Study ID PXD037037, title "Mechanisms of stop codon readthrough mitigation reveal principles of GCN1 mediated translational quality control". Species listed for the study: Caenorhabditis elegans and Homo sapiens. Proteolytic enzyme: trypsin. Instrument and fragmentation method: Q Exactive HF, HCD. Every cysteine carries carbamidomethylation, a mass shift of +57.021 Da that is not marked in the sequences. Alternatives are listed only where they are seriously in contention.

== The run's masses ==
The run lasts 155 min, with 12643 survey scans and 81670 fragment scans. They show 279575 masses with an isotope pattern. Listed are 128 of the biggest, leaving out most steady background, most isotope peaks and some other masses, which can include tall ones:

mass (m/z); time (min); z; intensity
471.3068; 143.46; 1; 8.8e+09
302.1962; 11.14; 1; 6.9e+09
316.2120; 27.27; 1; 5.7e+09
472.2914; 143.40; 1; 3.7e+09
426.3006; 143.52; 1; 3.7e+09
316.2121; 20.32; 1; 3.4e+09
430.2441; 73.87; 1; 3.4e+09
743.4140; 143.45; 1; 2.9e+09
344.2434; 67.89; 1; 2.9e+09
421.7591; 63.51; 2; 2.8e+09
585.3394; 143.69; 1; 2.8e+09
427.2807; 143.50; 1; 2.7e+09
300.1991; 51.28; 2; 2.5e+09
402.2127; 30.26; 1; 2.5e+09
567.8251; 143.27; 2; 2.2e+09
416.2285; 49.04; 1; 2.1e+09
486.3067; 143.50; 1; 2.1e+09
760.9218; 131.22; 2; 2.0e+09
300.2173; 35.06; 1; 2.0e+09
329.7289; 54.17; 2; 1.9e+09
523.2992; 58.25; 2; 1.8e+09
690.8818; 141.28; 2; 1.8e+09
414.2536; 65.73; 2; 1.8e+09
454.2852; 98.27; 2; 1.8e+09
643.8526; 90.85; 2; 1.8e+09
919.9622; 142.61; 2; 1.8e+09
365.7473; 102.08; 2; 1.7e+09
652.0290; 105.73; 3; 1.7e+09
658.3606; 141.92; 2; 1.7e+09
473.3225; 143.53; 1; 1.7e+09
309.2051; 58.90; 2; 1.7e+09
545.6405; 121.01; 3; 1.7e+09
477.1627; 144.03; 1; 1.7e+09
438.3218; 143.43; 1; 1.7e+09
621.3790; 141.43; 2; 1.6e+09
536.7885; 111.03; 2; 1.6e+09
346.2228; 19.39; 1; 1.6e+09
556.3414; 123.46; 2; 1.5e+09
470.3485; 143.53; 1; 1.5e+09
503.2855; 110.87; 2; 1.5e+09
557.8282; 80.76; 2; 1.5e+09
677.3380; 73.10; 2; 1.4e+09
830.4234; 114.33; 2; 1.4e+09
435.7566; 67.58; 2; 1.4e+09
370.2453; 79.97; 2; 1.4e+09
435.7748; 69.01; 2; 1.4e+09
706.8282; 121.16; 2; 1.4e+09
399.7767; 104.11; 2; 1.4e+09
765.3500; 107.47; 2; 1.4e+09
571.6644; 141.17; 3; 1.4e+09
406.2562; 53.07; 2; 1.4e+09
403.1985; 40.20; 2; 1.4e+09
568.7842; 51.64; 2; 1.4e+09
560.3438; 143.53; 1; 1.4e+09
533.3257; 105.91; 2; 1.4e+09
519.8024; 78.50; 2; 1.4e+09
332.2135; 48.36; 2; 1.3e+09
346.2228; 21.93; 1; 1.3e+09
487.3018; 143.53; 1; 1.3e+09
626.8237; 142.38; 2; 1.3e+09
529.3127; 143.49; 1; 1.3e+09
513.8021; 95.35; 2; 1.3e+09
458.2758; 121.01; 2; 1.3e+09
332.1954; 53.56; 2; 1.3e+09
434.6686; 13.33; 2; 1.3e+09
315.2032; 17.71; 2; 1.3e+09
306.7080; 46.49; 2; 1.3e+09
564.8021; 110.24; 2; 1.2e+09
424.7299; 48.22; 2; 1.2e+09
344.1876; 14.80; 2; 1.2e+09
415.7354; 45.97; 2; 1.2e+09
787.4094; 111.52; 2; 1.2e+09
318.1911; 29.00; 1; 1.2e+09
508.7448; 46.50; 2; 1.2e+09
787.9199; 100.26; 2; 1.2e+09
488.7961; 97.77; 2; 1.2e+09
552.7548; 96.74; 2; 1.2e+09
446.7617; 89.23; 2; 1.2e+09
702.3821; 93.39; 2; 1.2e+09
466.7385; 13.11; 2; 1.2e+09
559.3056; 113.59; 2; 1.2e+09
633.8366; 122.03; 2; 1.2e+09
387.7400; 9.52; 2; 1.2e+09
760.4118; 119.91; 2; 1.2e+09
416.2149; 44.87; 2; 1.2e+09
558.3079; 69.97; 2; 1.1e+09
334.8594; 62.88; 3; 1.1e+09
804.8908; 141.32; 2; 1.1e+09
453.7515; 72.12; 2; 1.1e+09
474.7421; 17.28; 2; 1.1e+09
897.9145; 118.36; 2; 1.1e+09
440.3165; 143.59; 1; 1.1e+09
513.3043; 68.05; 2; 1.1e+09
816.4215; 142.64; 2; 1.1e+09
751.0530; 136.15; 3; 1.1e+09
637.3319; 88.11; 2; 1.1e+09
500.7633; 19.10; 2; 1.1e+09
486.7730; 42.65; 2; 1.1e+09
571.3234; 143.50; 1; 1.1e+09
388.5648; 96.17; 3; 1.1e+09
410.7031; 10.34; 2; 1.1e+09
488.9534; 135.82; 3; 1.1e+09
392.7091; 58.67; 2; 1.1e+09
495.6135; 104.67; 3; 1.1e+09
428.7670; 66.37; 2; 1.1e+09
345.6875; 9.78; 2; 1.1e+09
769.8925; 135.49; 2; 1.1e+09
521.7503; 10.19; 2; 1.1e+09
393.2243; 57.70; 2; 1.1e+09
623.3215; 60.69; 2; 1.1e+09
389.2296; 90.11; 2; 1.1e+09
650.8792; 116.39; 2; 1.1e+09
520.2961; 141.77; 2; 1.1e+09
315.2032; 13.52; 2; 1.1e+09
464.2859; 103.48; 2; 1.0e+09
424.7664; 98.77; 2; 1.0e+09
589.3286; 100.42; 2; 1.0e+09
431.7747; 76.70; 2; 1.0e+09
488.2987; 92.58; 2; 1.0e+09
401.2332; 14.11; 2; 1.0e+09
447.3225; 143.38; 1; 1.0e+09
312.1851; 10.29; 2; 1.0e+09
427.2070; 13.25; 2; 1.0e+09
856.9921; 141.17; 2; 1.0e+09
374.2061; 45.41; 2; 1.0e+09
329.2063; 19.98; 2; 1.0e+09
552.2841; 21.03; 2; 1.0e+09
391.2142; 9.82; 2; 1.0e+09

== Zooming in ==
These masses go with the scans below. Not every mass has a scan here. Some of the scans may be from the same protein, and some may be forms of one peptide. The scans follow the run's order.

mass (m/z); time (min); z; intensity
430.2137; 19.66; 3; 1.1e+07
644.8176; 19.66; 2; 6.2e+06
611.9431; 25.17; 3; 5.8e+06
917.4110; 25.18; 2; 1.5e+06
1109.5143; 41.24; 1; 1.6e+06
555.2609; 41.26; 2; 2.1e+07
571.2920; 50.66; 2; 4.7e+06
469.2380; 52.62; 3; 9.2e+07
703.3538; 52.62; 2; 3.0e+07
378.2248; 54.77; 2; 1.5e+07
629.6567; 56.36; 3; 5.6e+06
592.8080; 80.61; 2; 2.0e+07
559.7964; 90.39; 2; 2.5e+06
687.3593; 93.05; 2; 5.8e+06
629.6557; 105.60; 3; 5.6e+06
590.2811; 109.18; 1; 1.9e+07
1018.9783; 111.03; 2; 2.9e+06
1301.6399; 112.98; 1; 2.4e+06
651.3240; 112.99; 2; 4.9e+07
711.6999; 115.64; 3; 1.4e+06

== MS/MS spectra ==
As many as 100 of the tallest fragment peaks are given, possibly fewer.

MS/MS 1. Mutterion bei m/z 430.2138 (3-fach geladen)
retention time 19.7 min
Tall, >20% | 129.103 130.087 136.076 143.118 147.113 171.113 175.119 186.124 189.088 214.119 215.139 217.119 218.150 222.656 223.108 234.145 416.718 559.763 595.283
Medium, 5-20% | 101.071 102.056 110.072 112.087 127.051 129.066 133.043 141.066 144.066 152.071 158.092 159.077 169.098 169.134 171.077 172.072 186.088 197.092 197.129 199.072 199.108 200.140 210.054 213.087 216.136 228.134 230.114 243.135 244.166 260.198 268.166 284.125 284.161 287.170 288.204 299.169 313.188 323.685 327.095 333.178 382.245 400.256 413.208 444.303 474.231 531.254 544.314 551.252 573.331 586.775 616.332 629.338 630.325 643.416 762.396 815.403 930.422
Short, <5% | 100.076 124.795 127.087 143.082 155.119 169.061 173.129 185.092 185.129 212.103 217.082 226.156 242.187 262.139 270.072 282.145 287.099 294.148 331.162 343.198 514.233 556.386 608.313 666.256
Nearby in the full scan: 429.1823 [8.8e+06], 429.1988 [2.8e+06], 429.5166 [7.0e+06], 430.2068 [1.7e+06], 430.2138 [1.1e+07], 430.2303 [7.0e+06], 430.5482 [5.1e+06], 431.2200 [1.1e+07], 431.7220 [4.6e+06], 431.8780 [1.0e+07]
Proposed peptide: VAGNDGESDRLR [0.99]
From: MICOS complex subunit MIC19 (chch-3, Q21551)
Assignments:
175.119  y1
288.204  y2
444.303  y3
222.656  y3^2
323.685  y5^2
416.718  y7^2
474.231  y8^2
531.254  y9^2
559.763  y10^2
595.283  y11^2
171.113  b2
228.134  b3
158.092  y1-NH3
629.338  y5-NH3
815.403  y7-NH3
930.422  y8-NH3
551.252  y10-NH3^2
143.118  a2
200.140  a3
287.099  int. GND
102.056  imm E
112.087  imm R-NH3

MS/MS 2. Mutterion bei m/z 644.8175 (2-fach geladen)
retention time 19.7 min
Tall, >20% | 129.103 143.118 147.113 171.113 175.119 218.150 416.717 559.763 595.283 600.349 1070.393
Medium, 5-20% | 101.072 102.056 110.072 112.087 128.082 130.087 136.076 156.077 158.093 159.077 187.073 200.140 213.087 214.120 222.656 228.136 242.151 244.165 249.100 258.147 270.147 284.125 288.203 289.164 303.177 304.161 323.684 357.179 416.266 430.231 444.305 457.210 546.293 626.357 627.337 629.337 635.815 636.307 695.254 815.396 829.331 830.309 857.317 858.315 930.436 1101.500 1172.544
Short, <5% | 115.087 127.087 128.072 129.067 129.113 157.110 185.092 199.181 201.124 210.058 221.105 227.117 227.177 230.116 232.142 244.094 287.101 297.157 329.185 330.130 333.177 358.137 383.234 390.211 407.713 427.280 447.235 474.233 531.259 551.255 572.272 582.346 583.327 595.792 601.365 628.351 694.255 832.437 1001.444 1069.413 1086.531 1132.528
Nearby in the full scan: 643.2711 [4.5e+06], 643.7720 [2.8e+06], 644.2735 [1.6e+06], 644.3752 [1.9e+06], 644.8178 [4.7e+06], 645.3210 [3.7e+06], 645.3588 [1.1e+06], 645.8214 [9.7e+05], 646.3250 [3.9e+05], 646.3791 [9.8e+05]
The same neutral mass as scan 1, in a different charge state and at about the same time. Shared peaks include scan 1's y1, y2, y3, y7^2, y8^2, y9^2, y10^2 and y11^2.
Proposed peptide: VAGNDGESDRLR [0.99]
From: MICOS complex subunit MIC19 (chch-3, Q21551)
Assignments:
175.119  y1
288.203  y2
444.305  y3
832.437  y7
416.717  y7^2
474.233  y8^2
531.259  y9^2
559.763  y10^2
595.283  y11^2
171.113  b2
228.136  b3
457.210  b5
1001.444  b10
157.110  y1-H2O
158.093  y1-NH3
427.280  y3-NH3
628.351  y5-H2O
629.337  y5-NH3
815.396  y7-NH3
407.713  y7-H2O^2
930.436  y8-NH3
1101.500  y10-NH3
551.255  y10-NH3^2
1172.544  y11-NH3
143.118  a2
200.140  a3
635.815  precursor-H2O^2
636.307  precursor-NH3^2
101.072  int. AG-CO
129.067  int. AG
159.077  int. GE-CO
187.073  int. GE
287.101  int. GND
358.137  int. AGND
102.056  imm E
112.087  imm R-NH3
129.113  imm R

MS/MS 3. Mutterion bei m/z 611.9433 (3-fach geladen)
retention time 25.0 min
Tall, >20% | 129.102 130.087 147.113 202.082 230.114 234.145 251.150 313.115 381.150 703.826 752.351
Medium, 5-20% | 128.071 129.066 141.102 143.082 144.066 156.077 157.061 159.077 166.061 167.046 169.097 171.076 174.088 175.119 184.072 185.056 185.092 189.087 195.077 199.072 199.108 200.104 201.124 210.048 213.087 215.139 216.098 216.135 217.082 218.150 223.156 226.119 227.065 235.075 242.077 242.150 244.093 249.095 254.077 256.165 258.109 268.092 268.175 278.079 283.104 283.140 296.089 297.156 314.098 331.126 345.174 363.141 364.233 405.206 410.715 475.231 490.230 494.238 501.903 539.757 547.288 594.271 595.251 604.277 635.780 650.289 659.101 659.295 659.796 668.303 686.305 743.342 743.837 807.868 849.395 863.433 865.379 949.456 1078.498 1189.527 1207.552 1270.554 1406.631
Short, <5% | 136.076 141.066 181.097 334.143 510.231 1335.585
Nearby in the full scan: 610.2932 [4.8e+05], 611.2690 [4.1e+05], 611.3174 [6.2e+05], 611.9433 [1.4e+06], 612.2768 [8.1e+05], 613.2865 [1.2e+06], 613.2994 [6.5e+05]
Proposed peptide: NSEPAQEEETRAEESK [0.99]
From: HABP4_PAI-RBP1 domain-containing protein (C10G8.8, H2KYP5)
Assignments:
147.113  y1
234.145  y2
410.715  y7^2
949.456  y8
475.231  y8^2
1078.498  y9
539.757  y9^2
1207.552  y10
604.277  y10^2
1335.585  y11
668.303  y11^2
1406.631  y12
703.826  y12^2
752.351  y13^2
501.903  y13^3
202.082  b2
331.126  b3
129.102  y1-H2O
130.087  y1-NH3
216.135  y2-H2O
345.174  y3-H2O
1189.527  y10-H2O
659.295  y11-H2O^2
659.796  y11-NH3^2
743.342  y13-H2O^2
743.837  y13-NH3^2
807.868  y14-H2O^2
184.072  b2-H2O
185.056  b2-NH3
313.115  b3-H2O
314.098  b3-NH3
174.088  a2
141.102  int. PA-CO
169.097  int. PA
189.087  int. SE-CO
199.072  int. SE-H2O
200.104  int. AQ
217.082  int. SE
230.114  int. QE-CO
258.109  int. QE
297.156  int. PAQ

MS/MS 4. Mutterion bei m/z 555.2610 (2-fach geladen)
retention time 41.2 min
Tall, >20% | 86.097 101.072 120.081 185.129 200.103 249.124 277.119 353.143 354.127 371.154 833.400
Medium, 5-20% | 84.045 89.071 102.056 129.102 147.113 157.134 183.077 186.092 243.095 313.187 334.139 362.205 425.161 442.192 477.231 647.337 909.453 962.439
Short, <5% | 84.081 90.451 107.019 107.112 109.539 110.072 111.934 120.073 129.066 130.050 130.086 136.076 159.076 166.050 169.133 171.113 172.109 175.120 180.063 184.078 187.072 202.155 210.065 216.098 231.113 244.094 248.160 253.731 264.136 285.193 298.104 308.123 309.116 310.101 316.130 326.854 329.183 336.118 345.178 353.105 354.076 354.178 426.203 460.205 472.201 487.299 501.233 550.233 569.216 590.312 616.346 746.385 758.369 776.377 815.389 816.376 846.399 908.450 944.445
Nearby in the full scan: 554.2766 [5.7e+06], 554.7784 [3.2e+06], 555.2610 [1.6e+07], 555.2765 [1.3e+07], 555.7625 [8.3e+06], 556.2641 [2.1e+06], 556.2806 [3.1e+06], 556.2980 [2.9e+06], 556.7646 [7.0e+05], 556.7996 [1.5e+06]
Proposed peptide: FEGEGLDNTK [0.99]
From: Fatty acid-binding protein homolog 2 (lbp-2, Q20224)
Assignments:
147.113  y1
248.160  y2
362.205  y3
477.231  y4
590.312  y5
647.337  y6
776.377  y7
833.400  y8
962.439  y9
277.119  b2
334.139  b3
129.102  y1-H2O
130.086  y1-NH3
345.178  y3-NH3
460.205  y4-NH3
758.369  y7-H2O
815.389  y8-H2O
816.376  y8-NH3
944.445  y9-H2O
316.130  b3-H2O
249.124  a2
244.094  int. GEG
84.045  imm E-H2O
84.081  imm K-NH3
86.097  imm L/I
102.056  imm E
120.081  imm F

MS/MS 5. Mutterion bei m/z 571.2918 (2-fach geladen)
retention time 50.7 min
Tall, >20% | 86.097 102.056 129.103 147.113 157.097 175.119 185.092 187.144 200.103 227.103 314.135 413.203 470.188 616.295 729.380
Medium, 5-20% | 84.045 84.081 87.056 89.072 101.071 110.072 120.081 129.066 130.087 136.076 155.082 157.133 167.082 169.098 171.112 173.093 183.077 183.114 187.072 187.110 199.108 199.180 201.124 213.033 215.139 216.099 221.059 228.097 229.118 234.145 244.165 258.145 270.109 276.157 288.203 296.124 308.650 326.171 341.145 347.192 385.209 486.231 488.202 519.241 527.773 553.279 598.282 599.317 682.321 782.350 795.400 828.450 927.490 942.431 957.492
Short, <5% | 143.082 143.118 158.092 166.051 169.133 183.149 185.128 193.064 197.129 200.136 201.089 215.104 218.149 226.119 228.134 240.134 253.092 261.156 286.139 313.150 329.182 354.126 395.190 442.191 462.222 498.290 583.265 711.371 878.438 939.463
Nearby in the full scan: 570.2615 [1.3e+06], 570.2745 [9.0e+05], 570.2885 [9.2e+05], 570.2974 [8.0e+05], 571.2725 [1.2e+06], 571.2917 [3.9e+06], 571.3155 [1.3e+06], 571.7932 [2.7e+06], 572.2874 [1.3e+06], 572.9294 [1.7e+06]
Proposed peptide: SPEVLPGDAEK [0.99]
From: TPR_REGION domain-containing protein (CELE_D2005.4, Q93410)
Assignments:
147.113  y1
276.157  y2
347.192  y3
462.222  y4
519.241  y5
616.295  y6
308.650  y6^2
729.380  y7
828.450  y8
957.492  y9
527.773  y10^2
185.092  b2
314.135  b3
413.203  b4
795.400  b8
129.103  y1-H2O
130.087  y1-NH3
258.145  y2-H2O
329.182  y3-H2O
598.282  y6-H2O
711.371  y7-H2O
167.082  b2-H2O
296.124  b3-H2O
395.190  b4-H2O
157.097  a2
286.139  a3
385.209  a4
155.082  int. PG
173.093  int. AE-CO
183.077  int. AE-H2O
187.072  int. DA
199.108  int. PE-CO
201.089  int. AE
201.124  int. EV-CO
227.103  int. PE
229.118  int. EV
270.109  int. PGD
326.171  int. PEV
341.145  int. PGDA
470.188  int. PGDAE
84.045  imm E-H2O
84.081  imm K-NH3
86.097  imm L/I
102.056  imm E

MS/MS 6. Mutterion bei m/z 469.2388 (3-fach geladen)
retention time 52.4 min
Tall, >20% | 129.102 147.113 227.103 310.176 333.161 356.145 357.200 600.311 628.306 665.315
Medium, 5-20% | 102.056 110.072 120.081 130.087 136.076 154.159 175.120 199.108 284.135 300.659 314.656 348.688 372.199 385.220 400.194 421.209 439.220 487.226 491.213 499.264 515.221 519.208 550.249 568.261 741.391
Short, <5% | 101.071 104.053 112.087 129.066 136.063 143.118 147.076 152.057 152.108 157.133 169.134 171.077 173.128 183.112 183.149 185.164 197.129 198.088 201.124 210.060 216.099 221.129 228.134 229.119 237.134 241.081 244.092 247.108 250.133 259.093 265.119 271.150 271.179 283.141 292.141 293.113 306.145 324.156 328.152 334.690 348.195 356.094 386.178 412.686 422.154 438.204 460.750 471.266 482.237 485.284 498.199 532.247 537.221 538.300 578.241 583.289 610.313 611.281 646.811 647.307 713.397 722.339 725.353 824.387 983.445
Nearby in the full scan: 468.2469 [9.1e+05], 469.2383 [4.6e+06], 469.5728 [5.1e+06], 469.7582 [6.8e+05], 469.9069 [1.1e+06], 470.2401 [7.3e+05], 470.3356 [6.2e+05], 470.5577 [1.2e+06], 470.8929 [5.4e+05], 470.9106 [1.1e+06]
Proposed peptide: IDRNEIPEEYK [0.99]
From: MICOS complex subunit MIC19 (chch-3, Q21551)
Assignments:
147.113  y1
310.176  y2
439.220  y3
568.261  y4
665.315  y5
333.161  y5^2
646.811  y10^2
229.119  b2
385.220  b3
499.264  b4
250.133  b4^2
628.306  b5
314.656  b5^2
741.391  b6
129.102  y1-H2O
130.087  y1-NH3
147.076  y2-NH3^2
421.209  y3-H2O
550.249  y4-H2O
647.307  y5-H2O
324.156  y5-H2O^2
482.237  b4-NH3
611.281  b5-NH3
306.145  b5-NH3^2
201.124  a2
471.266  a4
600.311  a5
713.397  a6
199.108  int. PE-CO
216.099  int. NE-CO
227.103  int. PE
241.081  int. EE-H2O
244.092  int. NE
259.093  int. EE
265.119  int. EY-CO
271.150  int. RN
293.113  int. EY
356.145  int. PEE
386.178  int. DRN
400.194  int. RNE
422.154  int. EEY
515.221  int. DRNE
519.208  int. PEEY
102.056  imm E
112.087  imm R-NH3
136.076  imm Y

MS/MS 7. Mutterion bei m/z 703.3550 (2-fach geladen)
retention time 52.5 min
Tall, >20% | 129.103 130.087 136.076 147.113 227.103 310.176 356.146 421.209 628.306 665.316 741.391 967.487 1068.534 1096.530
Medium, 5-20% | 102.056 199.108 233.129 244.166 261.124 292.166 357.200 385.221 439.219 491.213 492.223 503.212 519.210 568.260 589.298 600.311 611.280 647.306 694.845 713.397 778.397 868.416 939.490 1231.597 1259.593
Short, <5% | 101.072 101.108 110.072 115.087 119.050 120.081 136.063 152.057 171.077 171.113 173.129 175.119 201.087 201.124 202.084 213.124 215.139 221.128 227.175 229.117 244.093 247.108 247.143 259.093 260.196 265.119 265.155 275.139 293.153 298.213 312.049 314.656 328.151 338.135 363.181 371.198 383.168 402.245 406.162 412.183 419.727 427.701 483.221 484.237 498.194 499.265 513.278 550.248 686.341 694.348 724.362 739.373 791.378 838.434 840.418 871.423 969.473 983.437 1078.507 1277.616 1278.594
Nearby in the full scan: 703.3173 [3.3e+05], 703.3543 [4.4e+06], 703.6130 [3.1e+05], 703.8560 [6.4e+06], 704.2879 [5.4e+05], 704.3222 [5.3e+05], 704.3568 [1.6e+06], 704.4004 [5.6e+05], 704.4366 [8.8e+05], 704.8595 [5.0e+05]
The same neutral mass as scan 6, at another charge and at about the same time. Shared peaks include that scan's b5, b5^2, b6, y1, y2, y3, y4 and y5.
Proposed peptide: IDRNEIPEEYK [0.99]
From: MICOS complex subunit MIC19 (chch-3, Q21551)
Assignments:
147.113  y1
310.176  y2
439.219  y3
568.260  y4
665.316  y5
778.397  y6
589.298  y9^2
229.117  b2
385.221  b3
499.265  b4
628.306  b5
314.656  b5^2
741.391  b6
371.198  b6^2
419.727  b7^2
967.487  b8
1096.530  b9
1259.593  b10
129.103  y1-H2O
130.087  y1-NH3
292.166  y2-H2O
293.153  y2-NH3
421.209  y3-H2O
550.248  y4-H2O
647.306  y5-H2O
611.280  b5-NH3
724.362  b6-NH3
201.124  a2
600.311  a5
713.397  a6
939.490  a8
1068.534  a9
1231.597  a10
694.348  precursor-H2O^2
694.845  precursor-NH3^2
199.108  int. PE-CO
227.103  int. PE
244.093  int. NE
259.093  int. EE
338.135  int. PEE-H2O
356.146  int. PEE
513.278  int. RNEI
519.210  int. PEEY
101.108  imm K
102.056  imm E
136.076  imm Y

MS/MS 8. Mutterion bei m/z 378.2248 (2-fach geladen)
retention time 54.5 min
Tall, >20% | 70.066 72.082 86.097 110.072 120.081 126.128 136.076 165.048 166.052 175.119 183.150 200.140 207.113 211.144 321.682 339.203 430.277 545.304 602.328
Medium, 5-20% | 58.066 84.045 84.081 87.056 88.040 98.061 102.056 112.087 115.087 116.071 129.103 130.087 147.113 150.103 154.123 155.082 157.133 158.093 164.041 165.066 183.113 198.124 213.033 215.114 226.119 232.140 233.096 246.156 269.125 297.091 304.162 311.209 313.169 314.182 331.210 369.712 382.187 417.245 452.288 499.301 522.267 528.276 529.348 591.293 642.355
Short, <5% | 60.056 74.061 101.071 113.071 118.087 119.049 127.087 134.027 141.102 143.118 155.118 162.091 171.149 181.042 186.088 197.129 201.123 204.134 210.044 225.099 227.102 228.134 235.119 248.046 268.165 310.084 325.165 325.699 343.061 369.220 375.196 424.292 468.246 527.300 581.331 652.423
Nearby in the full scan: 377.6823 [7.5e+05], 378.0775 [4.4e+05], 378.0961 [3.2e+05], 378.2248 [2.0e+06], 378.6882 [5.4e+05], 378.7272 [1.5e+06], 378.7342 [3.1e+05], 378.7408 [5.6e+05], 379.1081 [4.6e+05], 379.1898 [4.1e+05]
Proposed peptide: unidentified

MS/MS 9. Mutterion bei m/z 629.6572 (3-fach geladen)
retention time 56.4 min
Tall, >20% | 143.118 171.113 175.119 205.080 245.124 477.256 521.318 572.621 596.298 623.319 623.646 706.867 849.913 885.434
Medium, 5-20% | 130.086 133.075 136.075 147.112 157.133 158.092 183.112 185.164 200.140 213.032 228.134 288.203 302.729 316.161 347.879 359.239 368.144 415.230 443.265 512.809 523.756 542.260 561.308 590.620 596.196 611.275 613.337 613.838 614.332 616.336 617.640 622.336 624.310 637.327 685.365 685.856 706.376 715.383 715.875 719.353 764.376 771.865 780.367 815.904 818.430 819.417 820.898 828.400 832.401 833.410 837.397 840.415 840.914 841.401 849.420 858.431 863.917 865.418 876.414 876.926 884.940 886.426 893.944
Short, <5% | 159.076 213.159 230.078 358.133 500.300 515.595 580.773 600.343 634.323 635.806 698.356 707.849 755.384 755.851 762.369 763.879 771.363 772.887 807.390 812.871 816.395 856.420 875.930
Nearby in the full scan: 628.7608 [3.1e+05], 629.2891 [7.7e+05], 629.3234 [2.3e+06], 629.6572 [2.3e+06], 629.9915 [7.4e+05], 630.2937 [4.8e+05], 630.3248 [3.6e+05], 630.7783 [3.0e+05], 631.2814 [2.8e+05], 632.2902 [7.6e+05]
Proposed peptide: VAGNDGESDRLRQELAR at M+1 [0.99]
From: MICOS complex subunit MIC19 (chch-3, Q21551)
Assignments:
175.119  y1
359.239  y3
616.336  y5
443.265  y7^2
521.318  y8^2
622.336  y10^2
715.383  y12^2
772.887  y13^2
858.431  y15^2
572.621  y15^3
893.944  y16^2
596.298  y16^3
171.113  b2
228.134  b3
635.806  b12^2
764.376  b14^2
820.898  b15^2
856.420  b16^2
158.092  y1-NH3
512.809  y8-NH3^2
613.337  y10-H2O^2
613.838  y10-NH3^2
706.376  y12-H2O^2
706.867  y12-NH3^2
763.879  y13-H2O^2
849.420  y15-H2O^2
849.913  y15-NH3^2
884.940  y16-H2O^2
885.434  y16-NH3^2
755.851  b14-NH3^2
143.118  a2
200.140  a3
623.319  precursor-H2O^3
623.646  precursor-NH3^3
230.078  int. ND
358.133  int. AGND

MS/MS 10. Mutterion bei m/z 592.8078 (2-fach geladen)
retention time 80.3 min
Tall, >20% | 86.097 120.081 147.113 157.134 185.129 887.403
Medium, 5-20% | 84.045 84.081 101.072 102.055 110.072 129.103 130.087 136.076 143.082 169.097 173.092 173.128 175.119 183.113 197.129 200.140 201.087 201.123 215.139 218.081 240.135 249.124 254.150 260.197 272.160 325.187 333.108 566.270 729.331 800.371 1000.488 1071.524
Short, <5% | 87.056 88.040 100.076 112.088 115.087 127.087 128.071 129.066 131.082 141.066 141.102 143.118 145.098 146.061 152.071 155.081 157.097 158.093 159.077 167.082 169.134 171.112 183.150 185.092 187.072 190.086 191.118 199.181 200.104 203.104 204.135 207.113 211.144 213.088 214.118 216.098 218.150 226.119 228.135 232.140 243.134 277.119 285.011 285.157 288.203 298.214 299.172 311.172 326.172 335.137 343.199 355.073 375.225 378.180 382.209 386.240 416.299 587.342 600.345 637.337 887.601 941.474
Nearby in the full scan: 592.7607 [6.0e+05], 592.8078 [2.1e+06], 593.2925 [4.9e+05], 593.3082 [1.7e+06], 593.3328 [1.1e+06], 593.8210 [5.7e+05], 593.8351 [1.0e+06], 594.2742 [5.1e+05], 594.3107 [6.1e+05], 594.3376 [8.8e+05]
Proposed peptide: LAISAYGNYGR [0.99]
From: Peptidase M16 N-terminal domain-containing protein (ucr-2.3, Q9TZ33)
Assignments:
175.119  y1
232.140  y2
566.270  y5
729.331  y6
800.371  y7
887.403  y8
1000.488  y9
1071.524  y10
185.129  b2
298.214  b3
158.093  y1-NH3
378.180  y3-NH3
157.134  a2
131.082  int. SA-CO
141.066  int. SA-H2O
159.077  int. SA
173.128  int. IS-CO
183.113  int. IS-H2O
201.123  int. IS
254.150  int. AIS-H2O
272.160  int. AIS
335.137  int. YGN
343.199  int. AISA
86.097  imm L/I
87.056  imm N
112.088  imm R-NH3
136.076  imm Y

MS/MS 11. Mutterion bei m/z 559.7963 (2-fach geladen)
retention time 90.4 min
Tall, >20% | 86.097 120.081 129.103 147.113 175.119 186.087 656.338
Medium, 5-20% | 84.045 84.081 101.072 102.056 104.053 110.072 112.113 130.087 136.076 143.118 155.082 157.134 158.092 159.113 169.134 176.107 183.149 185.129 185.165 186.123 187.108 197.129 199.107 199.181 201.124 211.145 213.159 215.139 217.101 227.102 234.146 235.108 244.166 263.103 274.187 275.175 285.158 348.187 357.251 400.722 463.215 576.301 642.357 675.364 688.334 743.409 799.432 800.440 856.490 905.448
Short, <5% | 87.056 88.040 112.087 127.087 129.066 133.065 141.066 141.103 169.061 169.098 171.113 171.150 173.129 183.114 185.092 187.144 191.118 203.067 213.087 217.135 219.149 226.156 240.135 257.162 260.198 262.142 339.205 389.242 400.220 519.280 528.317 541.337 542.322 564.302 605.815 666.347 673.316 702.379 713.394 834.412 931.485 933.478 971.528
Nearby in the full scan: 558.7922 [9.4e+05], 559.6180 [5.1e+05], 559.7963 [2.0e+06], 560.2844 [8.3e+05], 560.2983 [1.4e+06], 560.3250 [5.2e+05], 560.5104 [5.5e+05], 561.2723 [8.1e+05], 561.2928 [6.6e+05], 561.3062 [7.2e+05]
Proposed peptide: FDLTNGNPIK [0.99]
From: Protein patched homolog 3 (ptc-3, H2L0G5)
Assignments:
147.113  y1
260.198  y2
357.251  y3
528.317  y5
642.357  y6
743.409  y7
856.490  y8
971.528  y9
263.103  b2
129.103  y1-H2O
130.087  y1-NH3
235.108  a2
348.187  a3
84.081  imm K-NH3
86.097  imm L/I
87.056  imm N
88.040  imm D
120.081  imm F

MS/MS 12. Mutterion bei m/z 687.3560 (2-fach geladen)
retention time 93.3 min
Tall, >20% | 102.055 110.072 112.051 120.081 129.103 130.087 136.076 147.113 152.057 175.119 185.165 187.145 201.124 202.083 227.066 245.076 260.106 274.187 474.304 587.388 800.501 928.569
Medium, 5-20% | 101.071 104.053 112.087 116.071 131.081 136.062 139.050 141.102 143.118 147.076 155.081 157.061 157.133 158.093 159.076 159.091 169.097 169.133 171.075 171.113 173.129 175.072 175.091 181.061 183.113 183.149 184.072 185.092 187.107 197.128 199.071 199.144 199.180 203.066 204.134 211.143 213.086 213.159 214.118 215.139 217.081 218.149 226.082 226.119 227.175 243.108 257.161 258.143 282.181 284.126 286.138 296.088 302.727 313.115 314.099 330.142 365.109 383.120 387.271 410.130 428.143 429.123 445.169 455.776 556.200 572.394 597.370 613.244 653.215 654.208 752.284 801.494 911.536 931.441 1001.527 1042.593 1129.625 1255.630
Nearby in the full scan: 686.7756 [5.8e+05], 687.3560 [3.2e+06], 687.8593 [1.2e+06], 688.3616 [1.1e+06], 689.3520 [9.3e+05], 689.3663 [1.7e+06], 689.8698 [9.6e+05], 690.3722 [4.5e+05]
Proposed peptide: EDSNQNVISLVR [0.99]
From: HABP4_PAI-RBP1 domain-containing protein (C10G8.8, H2KYP5)
Assignments:
175.119  y1
274.187  y2
387.271  y3
474.304  y4
587.388  y5
800.501  y7
928.569  y8
1042.593  y9
1129.625  y10
245.076  b2
158.093  y1-NH3
257.161  y2-NH3
911.536  y8-NH3
455.776  y8-H2O^2
227.066  b2-H2O
314.099  b3-H2O
428.143  b4-H2O
429.123  b4-NH3
556.200  b5-H2O
102.055  a1
217.081  a2
330.142  int. SNQ
445.169  int. DSNQ
101.071  imm Q
112.087  imm R-NH3

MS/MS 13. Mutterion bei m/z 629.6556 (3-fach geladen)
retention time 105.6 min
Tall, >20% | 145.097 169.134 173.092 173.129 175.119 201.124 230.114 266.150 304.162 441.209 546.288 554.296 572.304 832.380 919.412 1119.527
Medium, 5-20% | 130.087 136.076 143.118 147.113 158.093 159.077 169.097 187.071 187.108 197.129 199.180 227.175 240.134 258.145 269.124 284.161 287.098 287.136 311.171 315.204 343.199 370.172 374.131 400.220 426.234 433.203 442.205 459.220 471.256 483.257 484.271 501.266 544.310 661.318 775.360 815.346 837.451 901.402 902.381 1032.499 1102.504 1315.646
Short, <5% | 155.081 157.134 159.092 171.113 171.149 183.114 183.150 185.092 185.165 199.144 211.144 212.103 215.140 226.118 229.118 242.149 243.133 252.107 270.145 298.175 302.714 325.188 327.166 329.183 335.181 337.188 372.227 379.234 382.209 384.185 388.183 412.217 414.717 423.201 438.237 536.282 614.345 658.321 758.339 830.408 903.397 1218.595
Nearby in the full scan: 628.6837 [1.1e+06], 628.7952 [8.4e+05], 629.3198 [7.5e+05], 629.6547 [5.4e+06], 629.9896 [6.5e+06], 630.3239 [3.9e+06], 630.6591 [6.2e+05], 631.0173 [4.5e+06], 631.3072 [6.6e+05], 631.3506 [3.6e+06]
Proposed peptide: TAGISAAPVSISGNDLEER [0.99]
From: MICOS complex subunit MIC19 (chch-3, Q21551)
Assignments:
175.119  y1
304.162  y2
433.203  y3
546.288  y4
661.318  y5
775.360  y6
388.183  y6^2
832.380  y7
919.412  y8
1032.499  y9
1119.527  y10
1218.595  y11
1315.646  y12
173.092  b2
230.114  b3
343.199  b4
501.266  b6
572.304  b7
158.093  y1-NH3
287.136  y2-NH3
758.339  y6-NH3
815.346  y7-NH3
901.402  y8-H2O
902.381  y8-NH3
1102.504  y10-NH3
155.081  b2-H2O
212.103  b3-H2O
325.188  b4-H2O
412.217  b5-H2O
483.257  b6-H2O
554.296  b7-H2O
837.451  b10-H2O
145.097  a2
315.204  a4
544.310  a7
143.118  int. GI-CO
159.077  int. SA
169.097  int. AP
169.134  int. PV-CO
171.113  int. GI
173.129  int. IS-CO
183.114  int. IS-H2O
187.108  int. VS
197.129  int. PV
201.124  int. IS
215.140  int. LE-CO
229.118  int. DL
240.134  int. AAP
242.149  int. AGI
243.133  int. LE
258.145  int. GIS
266.150  int. PVS-H2O
284.161  int. PVS
287.098  int. GND
327.166  int. SAAP
329.183  int. AGIS
374.131  int. SGND

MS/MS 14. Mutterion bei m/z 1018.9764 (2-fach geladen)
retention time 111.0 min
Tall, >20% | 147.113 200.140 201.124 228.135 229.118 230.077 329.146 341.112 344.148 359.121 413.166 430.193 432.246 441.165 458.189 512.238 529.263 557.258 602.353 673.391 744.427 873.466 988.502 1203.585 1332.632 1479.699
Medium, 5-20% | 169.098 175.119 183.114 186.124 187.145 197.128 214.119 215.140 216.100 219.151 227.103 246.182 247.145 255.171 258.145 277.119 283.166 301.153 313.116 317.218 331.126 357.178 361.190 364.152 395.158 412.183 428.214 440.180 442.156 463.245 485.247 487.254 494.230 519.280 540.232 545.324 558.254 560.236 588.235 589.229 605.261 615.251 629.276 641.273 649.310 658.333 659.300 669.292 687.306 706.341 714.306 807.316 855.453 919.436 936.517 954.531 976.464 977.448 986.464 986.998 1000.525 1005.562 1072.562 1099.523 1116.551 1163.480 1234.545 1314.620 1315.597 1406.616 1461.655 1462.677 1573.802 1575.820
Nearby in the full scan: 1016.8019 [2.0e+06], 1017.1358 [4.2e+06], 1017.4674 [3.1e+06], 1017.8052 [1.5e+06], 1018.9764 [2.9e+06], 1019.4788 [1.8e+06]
Proposed peptide: VEDNVFESQDEAAGLDAVK at M+1 [0.99]
From: TPR_REGION domain-containing protein (CELE_D2005.4, Q93410)
Assignments:
147.113  y1
246.182  y2
317.218  y3
432.246  y4
545.324  y5
602.353  y6
673.391  y7
744.427  y8
873.466  y9
988.502  y10
1116.551  y11
1203.585  y12
1332.632  y13
1479.699  y14
229.118  b2
344.148  b3
458.189  b4
557.258  b5
1163.480  b10
855.453  y9-H2O
1099.523  y11-NH3
1314.620  y13-H2O
1315.597  y13-NH3
1462.677  y14-NH3
440.180  b4-H2O
441.165  b4-NH3
540.232  b5-NH3
687.306  b6-NH3
201.124  a2
430.193  a4
529.263  a5
186.124  int. NV-CO
214.119  int. NV
216.100  int. SQ
219.151  int. VF-CO
230.077  int. DN
247.145  int. VF
277.119  int. FE
313.116  int. SQD-H2O
329.146  int. DNV
331.126  int. SQD
341.112  int. EDN-H2O
357.178  int. AGLD
359.121  int. EDN
361.190  int. NVF
364.152  int. FES

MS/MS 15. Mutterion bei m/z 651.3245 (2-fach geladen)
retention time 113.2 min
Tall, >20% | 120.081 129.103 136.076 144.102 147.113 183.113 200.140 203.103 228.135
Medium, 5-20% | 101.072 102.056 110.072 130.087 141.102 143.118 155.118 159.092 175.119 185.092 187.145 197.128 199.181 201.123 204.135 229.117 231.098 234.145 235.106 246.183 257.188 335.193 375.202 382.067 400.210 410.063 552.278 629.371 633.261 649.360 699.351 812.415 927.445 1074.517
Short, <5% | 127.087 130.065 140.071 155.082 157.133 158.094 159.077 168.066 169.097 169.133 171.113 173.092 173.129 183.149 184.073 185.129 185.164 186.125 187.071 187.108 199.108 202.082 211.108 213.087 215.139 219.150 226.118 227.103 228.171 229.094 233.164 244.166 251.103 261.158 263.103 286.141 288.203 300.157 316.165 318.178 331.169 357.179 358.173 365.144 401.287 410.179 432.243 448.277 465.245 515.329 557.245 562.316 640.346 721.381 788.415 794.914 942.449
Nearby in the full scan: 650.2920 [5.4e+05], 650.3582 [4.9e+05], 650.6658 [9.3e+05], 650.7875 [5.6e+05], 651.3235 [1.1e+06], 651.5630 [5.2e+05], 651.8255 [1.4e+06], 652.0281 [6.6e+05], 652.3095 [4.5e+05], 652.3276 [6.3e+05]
Proposed peptide: NLFDYSNLTSK [0.99]
From: Fatty acid-binding protein homolog 2 (lbp-2, Q20224) (or a close relative)
Assignments:
147.113  y1
234.145  y2
335.193  y3
448.277  y4
562.316  y5
649.360  y6
812.415  y7
927.445  y8
1074.517  y9
228.135  b2
375.202  b3
129.103  y1-H2O
130.087  y1-NH3
211.108  b2-NH3
358.173  b3-NH3
200.140  a2
365.144  int. YSN
120.081  imm F
136.076  imm Y

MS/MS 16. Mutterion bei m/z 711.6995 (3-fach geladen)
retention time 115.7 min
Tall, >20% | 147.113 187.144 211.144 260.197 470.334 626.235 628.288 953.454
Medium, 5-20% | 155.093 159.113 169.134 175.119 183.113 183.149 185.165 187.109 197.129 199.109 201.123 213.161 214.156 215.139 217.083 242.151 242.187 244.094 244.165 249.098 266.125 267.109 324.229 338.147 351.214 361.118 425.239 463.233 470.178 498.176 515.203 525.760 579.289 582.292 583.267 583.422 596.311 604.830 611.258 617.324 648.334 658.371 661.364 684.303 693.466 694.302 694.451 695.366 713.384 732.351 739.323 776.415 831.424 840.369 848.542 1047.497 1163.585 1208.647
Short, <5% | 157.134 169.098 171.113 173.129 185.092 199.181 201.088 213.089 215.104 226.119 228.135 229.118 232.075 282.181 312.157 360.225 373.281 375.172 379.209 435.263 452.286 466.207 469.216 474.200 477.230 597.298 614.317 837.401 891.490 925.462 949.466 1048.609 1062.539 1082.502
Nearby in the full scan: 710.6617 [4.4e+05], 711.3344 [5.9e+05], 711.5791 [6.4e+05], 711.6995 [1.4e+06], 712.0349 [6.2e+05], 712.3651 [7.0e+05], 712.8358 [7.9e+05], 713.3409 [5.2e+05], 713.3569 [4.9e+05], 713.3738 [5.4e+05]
Proposed peptide: QAAELTVVSSVSEVDQENVK at M+1 [0.90]
From: TPR_REGION domain-containing protein (CELE_D2005.4, Q93410)
Assignments:
147.113  y1
360.225  y3
617.324  y5
732.351  y6
831.424  y7
1047.497  y9
614.317  b6
713.384  b7
596.311  b6-H2O

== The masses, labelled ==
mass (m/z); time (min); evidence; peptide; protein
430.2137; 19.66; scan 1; VAGNDGESDRLR; chch-3
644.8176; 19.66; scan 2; VAGNDGESDRLR; chch-3
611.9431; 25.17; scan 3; NSEPAQEEETRAEESK; C10G8.8
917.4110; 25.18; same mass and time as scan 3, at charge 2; NSEPAQEEETRAEESK; C10G8.8
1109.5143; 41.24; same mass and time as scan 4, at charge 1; FEGEGLDNTK; lbp-2
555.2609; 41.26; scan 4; FEGEGLDNTK; lbp-2
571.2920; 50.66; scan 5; SPEVLPGDAEK; TPR_REGION domain-containing protein (Q93410)
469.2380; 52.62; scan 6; IDRNEIPEEYK; chch-3
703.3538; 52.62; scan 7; IDRNEIPEEYK; chch-3
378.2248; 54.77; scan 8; no label; -
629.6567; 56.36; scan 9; VAGNDGESDRLRQELAR at M+1; chch-3
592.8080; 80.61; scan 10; LAISAYGNYGR; ucr-2.3
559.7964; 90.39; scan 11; FDLTNGNPIK; ptc-3
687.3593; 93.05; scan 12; EDSNQNVISLVR; C10G8.8
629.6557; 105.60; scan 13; TAGISAAPVSISGNDLEER; chch-3
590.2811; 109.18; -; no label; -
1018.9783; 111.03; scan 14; VEDNVFESQDEAAGLDAVK at M+1; TPR_REGION domain-containing protein (Q93410)
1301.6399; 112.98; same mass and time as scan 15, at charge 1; NLFDYSNLTSK; lbp-2 (or a close relative)
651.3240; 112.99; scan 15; NLFDYSNLTSK; lbp-2 (or a close relative)
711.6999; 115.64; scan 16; QAAELTVVSSVSEVDQENVK at M+1; TPR_REGION domain-containing protein (Q93410)

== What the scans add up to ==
- Scans 1, 2, 6, 7, 9 and 13: 4 peptides of MICOS complex subunit MIC19 (chch-3, Q21551). These scans cover residues 18-28, 45-61 and 84-102 of its 169 residues.
- Scans 3 and 12: 2 peptides of HABP4_PAI-RBP1 domain-containing protein (C10G8.8, H2KYP5). These scans cover residues 326-341 and 362-373 of its 385 residues.
- Scans 4 and 15: 2 peptides of Fatty acid-binding protein homolog 2 (lbp-2, Q20224). These scans cover residues 71-81 and 95-104 of its 161 residues. 1 of the peptides could also come from a close relative.
- Scans 5, 14 and 16: 3 peptides of TPR_REGION domain-containing protein (CELE_D2005.4, Q93410). These scans cover residues 21-40, 83-101 and 865-875 of its 1048 residues.